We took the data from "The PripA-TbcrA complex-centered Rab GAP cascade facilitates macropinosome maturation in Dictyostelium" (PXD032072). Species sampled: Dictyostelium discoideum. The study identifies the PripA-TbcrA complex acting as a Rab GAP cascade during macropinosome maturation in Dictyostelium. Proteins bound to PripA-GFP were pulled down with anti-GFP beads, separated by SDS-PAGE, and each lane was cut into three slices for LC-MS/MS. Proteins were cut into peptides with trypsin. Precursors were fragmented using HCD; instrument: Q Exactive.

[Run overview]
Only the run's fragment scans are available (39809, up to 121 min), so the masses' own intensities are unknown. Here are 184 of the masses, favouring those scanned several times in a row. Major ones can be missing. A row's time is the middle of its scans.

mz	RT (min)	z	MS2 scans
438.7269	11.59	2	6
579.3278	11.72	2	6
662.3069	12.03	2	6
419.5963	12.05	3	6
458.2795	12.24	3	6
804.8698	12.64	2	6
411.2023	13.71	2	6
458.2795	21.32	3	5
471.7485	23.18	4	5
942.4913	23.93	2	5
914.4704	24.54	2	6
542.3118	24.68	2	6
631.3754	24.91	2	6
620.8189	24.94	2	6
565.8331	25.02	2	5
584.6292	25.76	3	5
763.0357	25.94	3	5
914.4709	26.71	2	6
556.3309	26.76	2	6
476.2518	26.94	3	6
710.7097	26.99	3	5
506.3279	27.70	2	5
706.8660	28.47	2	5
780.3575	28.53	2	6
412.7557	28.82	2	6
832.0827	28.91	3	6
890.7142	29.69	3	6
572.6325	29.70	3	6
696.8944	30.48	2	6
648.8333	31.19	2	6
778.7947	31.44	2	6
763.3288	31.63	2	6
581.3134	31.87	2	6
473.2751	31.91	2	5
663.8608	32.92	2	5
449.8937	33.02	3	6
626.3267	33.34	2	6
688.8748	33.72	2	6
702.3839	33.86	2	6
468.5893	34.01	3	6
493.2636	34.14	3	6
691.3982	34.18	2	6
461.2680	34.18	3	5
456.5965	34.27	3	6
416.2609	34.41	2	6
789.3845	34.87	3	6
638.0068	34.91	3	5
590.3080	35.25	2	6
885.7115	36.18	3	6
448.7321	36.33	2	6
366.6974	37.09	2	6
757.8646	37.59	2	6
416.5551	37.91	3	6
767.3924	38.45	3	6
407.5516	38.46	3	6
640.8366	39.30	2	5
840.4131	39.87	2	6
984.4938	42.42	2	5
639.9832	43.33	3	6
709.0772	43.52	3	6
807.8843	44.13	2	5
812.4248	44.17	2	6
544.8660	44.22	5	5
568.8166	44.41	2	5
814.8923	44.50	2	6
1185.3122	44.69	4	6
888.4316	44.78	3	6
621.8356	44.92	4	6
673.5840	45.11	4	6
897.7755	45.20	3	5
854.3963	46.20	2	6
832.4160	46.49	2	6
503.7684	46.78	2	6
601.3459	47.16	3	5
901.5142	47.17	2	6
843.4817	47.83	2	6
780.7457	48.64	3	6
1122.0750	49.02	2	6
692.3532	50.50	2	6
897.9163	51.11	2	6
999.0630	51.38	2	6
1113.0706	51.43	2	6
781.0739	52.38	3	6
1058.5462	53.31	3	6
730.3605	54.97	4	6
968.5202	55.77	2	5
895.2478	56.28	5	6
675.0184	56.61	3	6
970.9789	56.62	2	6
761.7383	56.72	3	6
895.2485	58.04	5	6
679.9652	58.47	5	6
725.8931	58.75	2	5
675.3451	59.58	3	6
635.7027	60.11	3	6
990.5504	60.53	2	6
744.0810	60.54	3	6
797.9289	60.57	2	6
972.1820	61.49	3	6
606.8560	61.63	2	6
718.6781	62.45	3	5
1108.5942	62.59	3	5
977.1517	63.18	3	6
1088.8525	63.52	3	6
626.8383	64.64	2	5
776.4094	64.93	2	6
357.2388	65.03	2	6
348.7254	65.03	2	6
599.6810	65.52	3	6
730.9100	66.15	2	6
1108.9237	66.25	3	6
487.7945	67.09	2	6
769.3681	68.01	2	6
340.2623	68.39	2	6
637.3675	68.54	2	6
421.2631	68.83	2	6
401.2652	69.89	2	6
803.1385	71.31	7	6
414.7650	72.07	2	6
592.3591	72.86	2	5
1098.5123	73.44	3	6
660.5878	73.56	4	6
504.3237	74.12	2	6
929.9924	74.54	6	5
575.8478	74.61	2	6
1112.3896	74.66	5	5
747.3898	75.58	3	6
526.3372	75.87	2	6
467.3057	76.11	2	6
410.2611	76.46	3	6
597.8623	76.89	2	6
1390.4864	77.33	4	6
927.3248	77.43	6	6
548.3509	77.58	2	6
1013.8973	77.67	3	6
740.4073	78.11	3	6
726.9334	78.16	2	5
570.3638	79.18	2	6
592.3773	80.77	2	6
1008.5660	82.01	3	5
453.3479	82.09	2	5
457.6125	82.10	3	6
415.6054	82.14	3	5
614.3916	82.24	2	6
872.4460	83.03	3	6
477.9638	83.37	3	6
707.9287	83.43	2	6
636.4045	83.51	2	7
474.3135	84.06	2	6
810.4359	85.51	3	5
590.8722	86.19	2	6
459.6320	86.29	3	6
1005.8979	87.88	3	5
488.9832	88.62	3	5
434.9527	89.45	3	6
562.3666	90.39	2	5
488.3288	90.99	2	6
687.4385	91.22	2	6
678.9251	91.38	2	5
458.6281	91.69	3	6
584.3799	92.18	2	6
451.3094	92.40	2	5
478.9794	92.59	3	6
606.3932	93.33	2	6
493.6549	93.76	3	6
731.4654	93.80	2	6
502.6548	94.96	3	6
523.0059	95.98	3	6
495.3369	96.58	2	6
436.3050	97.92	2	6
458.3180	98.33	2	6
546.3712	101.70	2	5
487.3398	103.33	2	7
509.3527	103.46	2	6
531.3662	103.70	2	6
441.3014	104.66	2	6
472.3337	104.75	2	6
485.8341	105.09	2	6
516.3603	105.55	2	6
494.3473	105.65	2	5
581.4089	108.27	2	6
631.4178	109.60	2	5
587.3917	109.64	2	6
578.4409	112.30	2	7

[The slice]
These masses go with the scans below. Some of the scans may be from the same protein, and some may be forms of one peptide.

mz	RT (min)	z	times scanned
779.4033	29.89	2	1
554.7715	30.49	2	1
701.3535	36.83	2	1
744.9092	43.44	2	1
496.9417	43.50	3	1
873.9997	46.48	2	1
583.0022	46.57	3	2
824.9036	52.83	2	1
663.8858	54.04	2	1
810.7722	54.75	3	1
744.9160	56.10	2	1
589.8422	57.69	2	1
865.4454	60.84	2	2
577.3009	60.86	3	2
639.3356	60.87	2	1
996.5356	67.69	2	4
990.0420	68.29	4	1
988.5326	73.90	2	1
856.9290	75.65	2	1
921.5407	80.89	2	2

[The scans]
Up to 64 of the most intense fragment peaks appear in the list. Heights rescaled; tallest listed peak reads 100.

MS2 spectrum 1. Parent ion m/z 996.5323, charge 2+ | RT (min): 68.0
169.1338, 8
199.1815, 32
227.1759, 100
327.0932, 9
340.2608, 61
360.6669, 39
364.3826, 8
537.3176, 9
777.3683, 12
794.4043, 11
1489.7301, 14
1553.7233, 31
Fragment annotation: 227.1759 b2; 340.2608 b3; 199.1815 a2; 1553.7233 y14; 1489.7301 y14-CH4SO; 777.3683 y14 2+; 794.4043 y7
Possible peptides:
- LLLVPVDSDM(ox)VTIDNFGK [toss-up, 60%]
From: Dual specificity protein kinase shkB (shkB, Q54IP4), if the peptide is right

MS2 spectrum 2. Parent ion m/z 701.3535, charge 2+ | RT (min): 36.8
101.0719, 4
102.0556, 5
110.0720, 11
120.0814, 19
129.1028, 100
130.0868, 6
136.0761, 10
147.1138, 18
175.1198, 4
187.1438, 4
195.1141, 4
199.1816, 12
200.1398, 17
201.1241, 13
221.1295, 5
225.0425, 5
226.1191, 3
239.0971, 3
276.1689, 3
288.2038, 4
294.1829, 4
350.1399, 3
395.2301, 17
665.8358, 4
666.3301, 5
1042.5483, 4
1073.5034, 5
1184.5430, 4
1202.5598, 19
Fragment annotation: 129.1028 y1-H2O; 120.0814 imm(F); 1202.5598 y10; 147.1138 y1; 200.1398 b2; 395.2301 y3; 130.0868 y1-NH3; 102.0556 imm(E); 1073.5034 y9; 665.8358 y11 2+; 294.1829 y2; 1184.5430 y10-H2O; 276.1689 y2-H2O
Possible peptides:
- AKEDTSDFITFK [near certain, 98%]
From: Dual specificity protein kinase shkB (shkB, Q54IP4)

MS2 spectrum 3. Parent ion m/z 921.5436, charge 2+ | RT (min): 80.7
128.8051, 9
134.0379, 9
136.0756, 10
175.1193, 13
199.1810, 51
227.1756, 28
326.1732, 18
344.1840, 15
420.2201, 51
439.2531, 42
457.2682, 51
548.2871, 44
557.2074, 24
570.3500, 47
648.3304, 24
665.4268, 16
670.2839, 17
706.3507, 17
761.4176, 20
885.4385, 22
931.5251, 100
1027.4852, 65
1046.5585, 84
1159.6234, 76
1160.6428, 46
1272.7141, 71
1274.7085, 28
Fragment annotation: 931.5251 y9; 1046.5585 y10; 1159.6234 y11; 1272.7141 y12; 199.1810 a2; 420.2201 y4; 457.2682 b4; 570.3500 b5; 439.2531 b4-H2O; 227.1756 b2; 648.3304 y6; 761.4176 y7; 326.1732 int LET-H2O; 665.4268 b6-H2O; 344.1840 int LET; 175.1193 y1
Possible peptides:
- ILETILIDGLILDSSAR [near certain, 99%]
From: Dual specificity protein kinase shkB (shkB, Q54IP4)

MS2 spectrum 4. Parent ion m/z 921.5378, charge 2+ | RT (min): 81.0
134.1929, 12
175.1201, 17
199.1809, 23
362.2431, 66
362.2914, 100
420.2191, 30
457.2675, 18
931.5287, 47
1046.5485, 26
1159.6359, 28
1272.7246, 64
Same precursor as scan 3 and at about the same time. Recurring here: scan 3's b4, y1, y4, y9, y10, y11 and y12.
Fragment annotation: 1272.7246 y12; 931.5287 y9; 420.2191 y4; 1159.6359 y11; 1046.5485 y10; 199.1809 a2; 457.2675 b4; 175.1201 y1
Possible peptides:
- ILETILIDGLILDSSAR [very likely, 90%]
From: Dual specificity protein kinase shkB (shkB, Q54IP4)

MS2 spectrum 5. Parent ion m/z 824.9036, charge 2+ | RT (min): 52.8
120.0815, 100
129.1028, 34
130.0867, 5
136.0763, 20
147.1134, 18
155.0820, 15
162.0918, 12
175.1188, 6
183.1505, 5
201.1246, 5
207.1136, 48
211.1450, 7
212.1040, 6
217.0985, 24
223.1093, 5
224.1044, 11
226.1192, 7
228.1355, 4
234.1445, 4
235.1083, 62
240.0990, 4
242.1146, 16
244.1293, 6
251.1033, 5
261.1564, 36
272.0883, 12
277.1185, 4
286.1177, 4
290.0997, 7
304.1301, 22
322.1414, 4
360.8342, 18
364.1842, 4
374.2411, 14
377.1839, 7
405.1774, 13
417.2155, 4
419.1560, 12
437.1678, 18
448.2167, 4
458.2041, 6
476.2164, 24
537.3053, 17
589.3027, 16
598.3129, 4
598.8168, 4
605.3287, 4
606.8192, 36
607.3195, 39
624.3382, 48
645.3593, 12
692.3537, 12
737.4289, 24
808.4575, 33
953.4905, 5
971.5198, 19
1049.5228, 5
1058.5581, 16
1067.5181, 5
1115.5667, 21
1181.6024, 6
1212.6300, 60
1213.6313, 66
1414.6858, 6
Fragment annotation: 120.0815 imm(F); 1213.6313 y11 iso1; 235.1083 b2; 1212.6300 y11; 624.3382 y5; 207.1136 a2; 607.3195 y11 2+ iso1; 606.8192 y11 2+; 261.1564 y2; 129.1028 y1-H2O; 808.4575 y7; 476.2164 int PGSYA; 737.4289 y6; 217.0985 b2-H2O; 304.1301 b3-H2O; 1115.5667 y10; 136.0763 imm(Y); 971.5198 y8; 147.1134 y1; 437.1678 b4; 537.3053 y4; 242.1146 int PGS; 589.3027 int PGSYAI; 1058.5581 y9; 155.0820 int PG; 374.2411 y3; 405.1774 int PGSY; 272.0883 int SSD-H2O; 419.1560 b4-H2O; 224.1044 int PGS-H2O; 290.0997 int SSD; 244.1293 y2-NH3; 1414.6858 y13; 251.1033 int SY; 130.0867 y1-NH3; 201.1246 int IS; 223.1093 int SY-CO; 322.1414 b3; 228.1355 int LN
Possible peptides:
- FSSDPGSYAISYLNK [near certain, 99%]
From: Dual specificity protein kinase shkB (shkB, Q54IP4)

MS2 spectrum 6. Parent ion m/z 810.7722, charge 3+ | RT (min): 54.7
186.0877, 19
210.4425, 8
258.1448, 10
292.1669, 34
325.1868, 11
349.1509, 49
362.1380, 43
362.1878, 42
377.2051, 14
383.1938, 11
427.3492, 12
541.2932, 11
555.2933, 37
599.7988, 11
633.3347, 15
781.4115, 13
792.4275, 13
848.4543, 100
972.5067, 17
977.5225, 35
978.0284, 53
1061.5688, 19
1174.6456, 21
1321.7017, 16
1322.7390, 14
Fragment annotation: 848.4543 y7; 978.0284 y17 2+ iso1; 349.1509 b3; 555.2933 b10 2+; 977.5225 y17 2+; 292.1669 int YK; 1174.6456 y10; 186.0877 b2; 1061.5688 y9; 972.5067 b9; 1321.7017 y11; 633.3347 int PSPTLH; 377.2051 y3; 383.1938 int PSPT; 325.1868 int PLN; 258.1448 y2-H2O
Possible peptides:
- NAYKPSPTLHFLNVPLNFTEK [very likely, 90%]
From: RNA-binding region RNP-1 domain-containing protein (DDB_G0278105, Q54YS7)

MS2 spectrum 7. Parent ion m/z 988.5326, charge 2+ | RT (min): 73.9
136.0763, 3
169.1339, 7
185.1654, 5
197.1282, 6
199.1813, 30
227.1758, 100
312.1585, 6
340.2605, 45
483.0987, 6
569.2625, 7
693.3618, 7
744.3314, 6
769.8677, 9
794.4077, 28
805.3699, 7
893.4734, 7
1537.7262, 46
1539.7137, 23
Fragment annotation: 227.1758 b2; 1537.7262 y14; 340.2605 b3; 199.1813 a2; 794.4077 y7; 893.4734 y8; 693.3618 y6; 169.1339 int VP-CO; 197.1282 int VP; 312.1585 int PVD
Possible peptides:
- LLLVPVDSDMVTIDNFGK [very likely, 90%]
From: Dual specificity protein kinase shkB (shkB, Q54IP4)

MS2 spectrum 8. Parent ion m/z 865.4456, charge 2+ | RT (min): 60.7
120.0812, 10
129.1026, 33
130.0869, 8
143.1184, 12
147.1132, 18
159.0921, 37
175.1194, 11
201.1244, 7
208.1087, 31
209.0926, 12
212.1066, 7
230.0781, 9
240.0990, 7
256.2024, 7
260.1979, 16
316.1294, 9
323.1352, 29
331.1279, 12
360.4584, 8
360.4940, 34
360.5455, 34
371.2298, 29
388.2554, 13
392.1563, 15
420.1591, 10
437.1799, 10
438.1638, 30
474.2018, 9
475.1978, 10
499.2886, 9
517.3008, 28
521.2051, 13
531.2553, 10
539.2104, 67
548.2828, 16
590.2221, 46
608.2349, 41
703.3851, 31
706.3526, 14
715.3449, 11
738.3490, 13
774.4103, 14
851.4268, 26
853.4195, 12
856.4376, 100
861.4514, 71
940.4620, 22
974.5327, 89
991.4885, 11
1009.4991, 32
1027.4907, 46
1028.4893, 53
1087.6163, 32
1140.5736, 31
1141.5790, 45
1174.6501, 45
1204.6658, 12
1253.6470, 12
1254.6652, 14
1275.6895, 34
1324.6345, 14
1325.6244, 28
Fragment annotation: 856.4376 p-H2O 2+; 974.5327 y8; 861.4514 y7; 539.2104 b5-NH3; 1028.4893 b10 iso1; 1027.4907 b10; 1174.6501 y10; 159.0921 imm(W); 1275.6895 y11; 129.1026 y1-H2O; 1009.4991 b10-H2O; 1087.6163 y9; 208.1087 b2-H2O; 703.3851 y5; 438.1638 b4-NH3; 323.1352 b3-NH3; 371.2298 y3-NH3; 1325.6244 b12-NH3; 517.3008 y4; 851.4268 b8-H2O; 147.1132 y1; 260.1979 y2; 1324.6345 b12-H2O; 774.4103 y6; 738.3490 b7-H2O; 388.2554 y3; 331.1279 int NDT; 209.0926 b2-NH3; 437.1799 b4-H2O; 499.2886 y4-H2O; 474.2018 int SAWE; 230.0781 int ND; 316.1294 int WE; 130.0869 y1-NH3; 201.1244 int SI
Possible peptides:
- QPNDTSIISAWEQLK [near certain, 99%]
From: Dual specificity protein kinase shkB (shkB, Q54IP4)

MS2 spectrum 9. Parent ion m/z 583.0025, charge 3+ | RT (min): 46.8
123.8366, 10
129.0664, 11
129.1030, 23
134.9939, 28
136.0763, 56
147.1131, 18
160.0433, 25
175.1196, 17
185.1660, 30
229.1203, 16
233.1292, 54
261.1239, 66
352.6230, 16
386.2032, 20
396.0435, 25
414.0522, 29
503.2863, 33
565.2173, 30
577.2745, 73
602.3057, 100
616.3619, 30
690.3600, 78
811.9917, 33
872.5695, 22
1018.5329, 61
Fragment annotation: 690.3600 b5; 577.2745 b4; 1018.5329 b8; 136.0763 imm(Y); 503.2863 y4; 616.3619 y5; 129.1030 y1-H2O; 386.2032 y3-H2O; 147.1131 y1; 229.1203 int VE
Possible peptides:
- YRQEIITNLLVEQK [very likely, 90%]
From: Dual specificity protein kinase shkB (shkB, Q54IP4)

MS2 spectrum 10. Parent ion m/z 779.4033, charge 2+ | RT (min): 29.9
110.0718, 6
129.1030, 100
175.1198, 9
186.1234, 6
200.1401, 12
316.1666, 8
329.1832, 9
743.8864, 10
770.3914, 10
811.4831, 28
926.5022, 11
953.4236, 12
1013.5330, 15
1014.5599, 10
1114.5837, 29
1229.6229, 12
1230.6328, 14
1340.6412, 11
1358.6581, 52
Relative to scan 2, the neutral mass is about 156.10 Da heavier. Recurring here: scan 2's b2. Shifted by that mass, divided by the ion's charge: scan 2's y9 to 1229.6229 (y10 here), y10 to 1358.6581 (y11 here), y11 2+ to 743.8864 (y12 2+ here).
Fragment annotation: 1358.6581 y11; 1114.5837 y9; 811.4831 y6; 1013.5330 y8; 1230.6328 y10 iso1; 1229.6229 y10; 200.1401 b2; 1340.6412 y11-H2O; 926.5022 y7; 770.3914 p-H2O 2+; 743.8864 y12 2+; 175.1198 y1; 329.1832 b3
Possible peptides:
- AKEDTSDFITFKR [near certain, 99%]
From: Dual specificity protein kinase shkB (shkB, Q54IP4)

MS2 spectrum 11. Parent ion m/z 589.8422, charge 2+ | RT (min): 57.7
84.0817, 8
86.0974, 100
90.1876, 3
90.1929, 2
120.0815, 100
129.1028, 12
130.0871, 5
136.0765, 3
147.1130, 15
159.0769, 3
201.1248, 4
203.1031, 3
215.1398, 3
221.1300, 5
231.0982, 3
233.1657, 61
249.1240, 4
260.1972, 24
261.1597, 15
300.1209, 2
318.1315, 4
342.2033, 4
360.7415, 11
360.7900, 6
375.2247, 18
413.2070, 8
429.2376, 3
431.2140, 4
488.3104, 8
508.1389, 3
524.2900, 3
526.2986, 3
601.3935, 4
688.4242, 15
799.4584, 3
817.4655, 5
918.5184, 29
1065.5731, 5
Fragment annotation: 120.0815 imm(F); 86.0974 imm(L/I); 233.1657 a2; 918.5184 y8; 260.1972 y2; 375.2247 y3; 147.1130 y1; 688.4242 y6; 261.1597 b2; 129.1028 y1-H2O; 84.0817 imm(K-NH3); 488.3104 y4; 130.0871 y1-NH3; 817.4655 y7; 221.1300 int FT-CO; 431.2140 int TESL; 601.3935 y5; 318.1315 int TES; 201.1248 int SL; 342.2033 int LID; 249.1240 int FT; 203.1031 int TE-CO; 231.0982 int TE; 799.4584 y7-H2O; 429.2376 int SLID; 524.2900 y9-H2O 2+; 300.1209 int TES-H2O
Possible peptides:
- LFTESLIDLK [near certain, 99%]
From: Dual specificity protein kinase shkB (shkB, Q54IP4)

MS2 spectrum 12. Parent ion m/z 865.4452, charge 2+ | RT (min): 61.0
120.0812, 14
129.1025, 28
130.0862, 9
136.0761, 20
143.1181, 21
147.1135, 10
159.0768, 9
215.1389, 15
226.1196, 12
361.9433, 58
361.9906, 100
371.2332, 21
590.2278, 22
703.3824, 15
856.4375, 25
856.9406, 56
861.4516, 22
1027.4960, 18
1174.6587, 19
Same precursor as scan 8 and at about the same time. The peaks in common include scan 8's y1, y5, y7 and y10.
Fragment annotation: 856.9406 p-NH3 2+; 129.1025 y1-H2O; 856.4375 p-H2O 2+; 861.4516 y7; 371.2332 y3-NH3; 1174.6587 y10; 703.3824 y5; 226.1196 b2; 147.1135 y1; 159.0768 int SA; 130.0862 y1-NH3
Possible peptides:
- QPNDTSIISAWEQLK [very likely, 90%]
From: Dual specificity protein kinase shkB (shkB, Q54IP4)

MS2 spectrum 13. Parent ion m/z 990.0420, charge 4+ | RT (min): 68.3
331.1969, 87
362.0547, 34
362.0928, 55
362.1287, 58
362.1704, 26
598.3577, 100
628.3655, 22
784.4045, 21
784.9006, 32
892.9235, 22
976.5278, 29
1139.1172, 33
Fragment annotation: 598.3577 y6; 331.1969 y3; 784.9006 b15 2+ iso1; 976.5278 b19 2+; 628.3655 b6; 784.4045 b15 2+
Possible peptides:
- SLGIKEPFEGGPFHALTVAASSSKPFNIAGAYIPVAPSK selected as M+1 [toss-up, 45%]
- SLGIKEPFEGGPFHALTVAASSSKPFN(deam)IAGAYIPVAPSK [long shot, 10%]
Deamidation and a 13C precursor both add about 1 Da.
From: Dual specificity protein kinase shkB (shkB, Q54IP4), if the peptide is right

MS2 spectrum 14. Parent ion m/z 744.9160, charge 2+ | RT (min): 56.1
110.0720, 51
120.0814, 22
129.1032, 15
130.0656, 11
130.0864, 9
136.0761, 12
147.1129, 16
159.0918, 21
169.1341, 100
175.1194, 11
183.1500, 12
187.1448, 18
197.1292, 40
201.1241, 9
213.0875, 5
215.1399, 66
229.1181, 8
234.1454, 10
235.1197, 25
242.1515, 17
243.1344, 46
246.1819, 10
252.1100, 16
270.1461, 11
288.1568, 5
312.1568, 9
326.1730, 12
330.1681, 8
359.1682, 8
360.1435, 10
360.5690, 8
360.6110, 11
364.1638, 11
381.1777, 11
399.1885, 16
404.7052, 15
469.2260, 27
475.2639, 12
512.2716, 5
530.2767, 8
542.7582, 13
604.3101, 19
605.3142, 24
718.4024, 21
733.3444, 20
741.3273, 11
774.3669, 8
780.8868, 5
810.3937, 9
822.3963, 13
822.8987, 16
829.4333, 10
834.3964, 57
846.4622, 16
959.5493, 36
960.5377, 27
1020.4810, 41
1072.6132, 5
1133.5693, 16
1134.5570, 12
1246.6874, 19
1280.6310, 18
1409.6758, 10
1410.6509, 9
Fragment annotation: 215.1399 a2; 243.1344 b2; 959.5493 y8; 605.3142 y5; 718.4024 y6; 1246.6874 y11; 846.4622 y7; 399.1885 b4-H2O; 147.1129 y1; 129.1032 y1-H2O; 270.1461 int SSI-H2O; 246.1819 y2; 829.4333 y7-NH3; 360.1435 int TEE; 312.1568 b3-H2O; 130.0864 y1-NH3; 530.2767 b5; 330.1681 b3; 512.2716 b5-H2O; 1072.6132 y9; 288.1568 int SSI
Possible peptides:
- LESSILQLTEEVK [near certain, 99%]
From: Dual specificity protein kinase shkB (shkB, Q54IP4)

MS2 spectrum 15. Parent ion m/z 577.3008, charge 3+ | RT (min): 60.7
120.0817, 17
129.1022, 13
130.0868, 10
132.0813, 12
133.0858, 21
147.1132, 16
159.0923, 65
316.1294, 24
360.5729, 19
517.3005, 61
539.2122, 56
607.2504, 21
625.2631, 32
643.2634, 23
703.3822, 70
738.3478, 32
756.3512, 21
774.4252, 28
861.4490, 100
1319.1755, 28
Same neutral mass as scan 8, at another charge and at about the same time. Recurring here: that scan's y1, y4, y5, y6 and y7.
Fragment annotation: 861.4490 y7; 703.3822 y5; 159.0923 imm(W); 517.3005 y4; 539.2122 b5-NH3; 625.2631 b6-H2O; 738.3478 b7-H2O; 774.4252 y6; 316.1294 int WE; 643.2634 b6; 756.3512 b7; 147.1132 y1; 129.1022 y1-H2O; 130.0868 y1-NH3
Possible peptides:
- QPNDTSIISAWEQLK [near certain, 99%]
From: Dual specificity protein kinase shkB (shkB, Q54IP4)

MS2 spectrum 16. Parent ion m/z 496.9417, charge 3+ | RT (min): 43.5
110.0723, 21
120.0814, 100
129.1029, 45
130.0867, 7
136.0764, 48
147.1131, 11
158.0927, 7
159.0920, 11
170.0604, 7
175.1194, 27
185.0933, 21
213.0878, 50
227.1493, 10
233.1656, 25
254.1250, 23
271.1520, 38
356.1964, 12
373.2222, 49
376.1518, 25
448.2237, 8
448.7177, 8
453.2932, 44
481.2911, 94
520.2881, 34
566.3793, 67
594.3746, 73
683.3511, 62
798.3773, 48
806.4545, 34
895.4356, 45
Fragment annotation: 120.0814 imm(F); 481.2911 b4; 594.3746 b5; 566.3793 a5; 683.3511 y5; 213.0878 int PD; 373.2222 y3; 136.0764 imm(Y); 798.3773 y6; 895.4356 y7; 453.2932 a4; 271.1520 b2; 806.4545 b7; 520.2881 y4; 175.1194 y1; 376.1518 int PDY; 254.1250 b2-NH3; 185.0933 int PD-CO; 356.1964 y3-NH3; 448.2237 y7 2+; 158.0927 y1-NH3
Possible peptides:
- NRPIIPDYFPTR [near certain, 99%]
From: Dual specificity protein kinase shkB (shkB, Q54IP4)

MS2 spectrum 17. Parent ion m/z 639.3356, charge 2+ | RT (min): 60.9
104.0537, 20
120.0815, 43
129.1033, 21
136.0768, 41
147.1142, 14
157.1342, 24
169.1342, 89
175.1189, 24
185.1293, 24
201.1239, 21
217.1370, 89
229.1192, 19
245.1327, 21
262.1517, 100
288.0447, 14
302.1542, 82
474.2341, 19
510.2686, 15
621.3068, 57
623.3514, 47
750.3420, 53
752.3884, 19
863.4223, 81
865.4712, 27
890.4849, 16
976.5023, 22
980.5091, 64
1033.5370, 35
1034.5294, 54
Fragment annotation: 262.1517 y2; 217.1370 a2; 302.1542 b3; 863.4223 y7; 621.3068 y5; 750.3420 y6; 120.0815 imm(F); 1033.5370 y9; 175.1189 y1; 976.5023 y8; 245.1327 b2; 104.0537 imm(M); 474.2341 y4
Possible peptides:
- LMGLLEFPDSR [near certain, 99%]
From: RNA-binding region RNP-1 domain-containing protein (DDB_G0278105, Q54YS7)

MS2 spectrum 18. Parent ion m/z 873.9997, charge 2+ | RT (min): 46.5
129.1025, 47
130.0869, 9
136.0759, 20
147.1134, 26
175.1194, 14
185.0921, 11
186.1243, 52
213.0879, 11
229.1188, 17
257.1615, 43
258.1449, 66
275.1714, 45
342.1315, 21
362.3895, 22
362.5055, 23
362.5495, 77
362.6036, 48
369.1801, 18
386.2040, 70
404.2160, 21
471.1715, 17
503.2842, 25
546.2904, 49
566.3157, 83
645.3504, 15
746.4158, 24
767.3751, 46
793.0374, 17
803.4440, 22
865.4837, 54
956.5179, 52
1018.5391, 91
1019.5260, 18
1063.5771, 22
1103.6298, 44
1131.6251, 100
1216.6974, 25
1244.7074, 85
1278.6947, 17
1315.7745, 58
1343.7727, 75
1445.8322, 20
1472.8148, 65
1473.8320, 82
Same neutral mass as scan 9, at another charge and at about the same time. The peaks in common include scan 9's b8, y1 and y4.
Fragment annotation: 1131.6251 b9; 1018.5391 b8; 1244.7074 b10; 566.3157 b9 2+; 1343.7727 b11; 386.2040 y3-H2O; 258.1449 y2-NH3; 1472.8148 b12; 1315.7745 a11; 865.4837 p-NH3 2+; 129.1025 y1-H2O; 275.1714 y2; 1103.6298 a9; 257.1615 y2-H2O; 147.1134 y1; 503.2842 y4; 803.4440 b6; 404.2160 y3; 136.0759 imm(Y); 229.1188 int VE; 130.0869 y1-NH3
Possible peptides:
- YRQEIITNLLVEQK [near certain, 99%]
From: Dual specificity protein kinase shkB (shkB, Q54IP4)

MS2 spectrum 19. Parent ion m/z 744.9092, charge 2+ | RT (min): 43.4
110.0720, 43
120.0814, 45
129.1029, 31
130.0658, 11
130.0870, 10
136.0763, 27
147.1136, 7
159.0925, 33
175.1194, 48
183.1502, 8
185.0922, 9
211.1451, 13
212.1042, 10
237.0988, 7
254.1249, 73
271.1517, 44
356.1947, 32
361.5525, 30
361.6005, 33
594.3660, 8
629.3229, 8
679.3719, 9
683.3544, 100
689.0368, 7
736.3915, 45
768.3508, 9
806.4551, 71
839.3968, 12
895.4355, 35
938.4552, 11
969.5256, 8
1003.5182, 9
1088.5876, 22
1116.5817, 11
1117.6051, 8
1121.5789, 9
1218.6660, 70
The same neutral mass as scan 16, at another charge and at about the same time. The peaks in common include that scan's b2, b5, b7, y1, y5 and y7.
Fragment annotation: 683.3544 y5; 254.1249 b2-NH3; 806.4551 b7; 1218.6660 y10; 175.1194 y1; 736.3915 p-NH3 2+; 120.0814 imm(F); 271.1517 b2; 895.4355 y7; 356.1947 y3-NH3; 136.0763 imm(Y); 1088.5876 a9; 211.1451 int PI; 1116.5817 b9; 1121.5789 y9; 679.3719 y11-NH3 2+; 969.5256 b8; 183.1502 int PI-CO; 594.3660 b5
Possible peptides:
- NRPIIPDYFPTR [near certain, 99%]
From: Dual specificity protein kinase shkB (shkB, Q54IP4)

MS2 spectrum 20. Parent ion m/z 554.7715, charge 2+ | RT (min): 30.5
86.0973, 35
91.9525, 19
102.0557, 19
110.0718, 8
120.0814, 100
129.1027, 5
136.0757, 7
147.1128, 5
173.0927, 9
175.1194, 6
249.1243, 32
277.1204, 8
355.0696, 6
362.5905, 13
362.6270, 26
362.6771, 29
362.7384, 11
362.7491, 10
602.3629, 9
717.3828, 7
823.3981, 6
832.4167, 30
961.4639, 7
Fragment annotation: 120.0814 imm(F); 249.1243 a2; 832.4167 y7; 102.0557 imm(E); 602.3629 y5; 277.1204 b2; 717.3828 y6; 961.4639 y8; 147.1128 y1; 129.1027 y1-H2O
Possible peptides:
- FEDDKNNVK [near certain, 99%]
From: C2 domain-containing protein (cnrO, Q54YT1)

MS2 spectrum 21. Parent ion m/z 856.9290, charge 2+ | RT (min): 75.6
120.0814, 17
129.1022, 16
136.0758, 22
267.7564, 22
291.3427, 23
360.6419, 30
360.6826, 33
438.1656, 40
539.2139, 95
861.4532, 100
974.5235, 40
Fragment annotation: 861.4532 y7; 539.2139 b5; 974.5235 y8; 438.1656 b4; 129.1022 y1-H2O
Possible peptides:
- (pyro)-QPNDTSIISAWEQLK [very likely, 90%]
From: Dual specificity protein kinase shkB (shkB, Q54IP4)

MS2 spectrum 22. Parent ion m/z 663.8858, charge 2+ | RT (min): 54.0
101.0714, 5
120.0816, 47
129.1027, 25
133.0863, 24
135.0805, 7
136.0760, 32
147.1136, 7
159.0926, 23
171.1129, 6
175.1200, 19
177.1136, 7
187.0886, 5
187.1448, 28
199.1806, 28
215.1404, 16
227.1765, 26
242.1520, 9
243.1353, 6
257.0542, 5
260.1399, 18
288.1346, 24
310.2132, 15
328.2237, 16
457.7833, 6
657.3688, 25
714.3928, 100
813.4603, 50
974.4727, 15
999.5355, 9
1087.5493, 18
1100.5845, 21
Fragment annotation: 714.3928 y7; 813.4603 y8; 187.1448 int LT-CO; 199.1806 a2; 227.1765 b2; 657.3688 y6; 288.1346 int TW; 159.0926 imm(W); 1100.5845 y10; 175.1200 y1; 260.1399 int TW-CO; 215.1404 int LT; 328.2237 b3; 310.2132 b3-H2O; 999.5355 y9
Possible peptides:
- ILTWVGPLTNGR [near certain, 99%]
From: Dual specificity protein kinase shkB (shkB, Q54IP4)

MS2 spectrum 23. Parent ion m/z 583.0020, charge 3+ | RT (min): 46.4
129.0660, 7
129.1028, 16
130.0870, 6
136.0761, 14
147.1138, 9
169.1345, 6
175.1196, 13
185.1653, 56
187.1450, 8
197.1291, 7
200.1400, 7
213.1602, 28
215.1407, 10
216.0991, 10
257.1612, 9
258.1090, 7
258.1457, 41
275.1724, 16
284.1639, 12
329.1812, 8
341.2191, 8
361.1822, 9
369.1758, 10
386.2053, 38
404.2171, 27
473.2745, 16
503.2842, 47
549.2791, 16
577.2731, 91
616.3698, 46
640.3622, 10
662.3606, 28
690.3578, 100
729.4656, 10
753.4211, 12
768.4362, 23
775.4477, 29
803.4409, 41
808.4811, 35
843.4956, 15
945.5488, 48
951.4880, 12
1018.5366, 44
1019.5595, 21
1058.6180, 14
Same neutral mass as scan 18, at another charge and at about the same time. Recurring here: that scan's b6, b8, y1, y2, y3 and y4.
Fragment annotation: 690.3578 b5; 577.2731 b4; 185.1653 int LV-CO; 503.2842 y4; 616.3698 y5; 1018.5366 b8; 803.4409 b6; 258.1457 y2-NH3; 386.2053 y3-H2O; 775.4477 a6; 662.3606 a5; 213.1602 int LV; 404.2171 y3; 275.1724 y2; 129.1028 y1-H2O; 549.2791 a4; 843.4956 y7; 136.0761 imm(Y); 215.1407 int IT; 216.0991 int TN; 147.1138 y1; 257.1612 y2-H2O; 329.1812 int ITN; 341.2191 int NLL; 187.1450 int IT-CO; 258.1090 int QE; 197.1291 int IT-H2O; 130.0870 y1-NH3
Possible peptides:
- YRQEIITNLLVEQK [near certain, 99%]
From: Dual specificity protein kinase shkB (shkB, Q54IP4)

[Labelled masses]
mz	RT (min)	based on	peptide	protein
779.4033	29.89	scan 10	AKEDTSDFITFKR	shkB
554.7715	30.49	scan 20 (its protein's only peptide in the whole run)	FEDDKNNVK	cnrO (rests on one peptide)
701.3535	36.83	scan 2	AKEDTSDFITFK	shkB
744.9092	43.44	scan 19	NRPIIPDYFPTR	shkB
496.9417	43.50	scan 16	NRPIIPDYFPTR	shkB
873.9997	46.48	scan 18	YRQEIITNLLVEQK	shkB
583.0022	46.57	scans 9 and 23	YRQEIITNLLVEQK	shkB
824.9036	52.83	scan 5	FSSDPGSYAISYLNK	shkB
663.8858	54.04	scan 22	ILTWVGPLTNGR	shkB
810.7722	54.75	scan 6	NAYKPSPTLHFLNVPLNFTEK	RNA-binding region RNP-1 domain-containing protein (Q54YS7)
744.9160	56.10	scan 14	LESSILQLTEEVK	shkB
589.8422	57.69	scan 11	LFTESLIDLK	shkB
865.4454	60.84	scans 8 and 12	QPNDTSIISAWEQLK	shkB
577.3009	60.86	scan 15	QPNDTSIISAWEQLK	shkB
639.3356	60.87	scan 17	LMGLLEFPDSR	RNA-binding region RNP-1 domain-containing protein (Q54YS7)
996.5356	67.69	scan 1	LLLVPVDSDM(ox)VTIDNFGK (uncertain)	shkB, if the peptide is right
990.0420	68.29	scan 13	SLGIKEPFEGGPFHALTVAASSSKPFNIAGAYIPVAPSK selected as M+1 (only a guess)	shkB, if the peptide is right
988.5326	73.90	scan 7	LLLVPVDSDMVTIDNFGK	shkB
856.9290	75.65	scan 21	(pyro)-QPNDTSIISAWEQLK	shkB
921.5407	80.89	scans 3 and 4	ILETILIDGLILDSSAR	shkB

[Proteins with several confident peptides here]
- Scans 2, 3, 4, 5, 7, 8, 9, 10, 11, 12, 14, 15, 16, 18, 19, 21, 22 and 23: 11 peptides of Dual specificity protein kinase shkB (shkB, Q54IP4). These scans cover residues 8-20, 56-65, 77-105, 262-274, 393-404, 431-447, 491-520 and 560-574 of its 653 residues. Scans 1 and 13 may belong here too.
- Scans 6 and 17: 2 peptides of RNA-binding region RNP-1 domain-containing protein (DDB_G0278105, Q54YS7). These scans cover residues 424-444 and 473-483 of its 530 residues.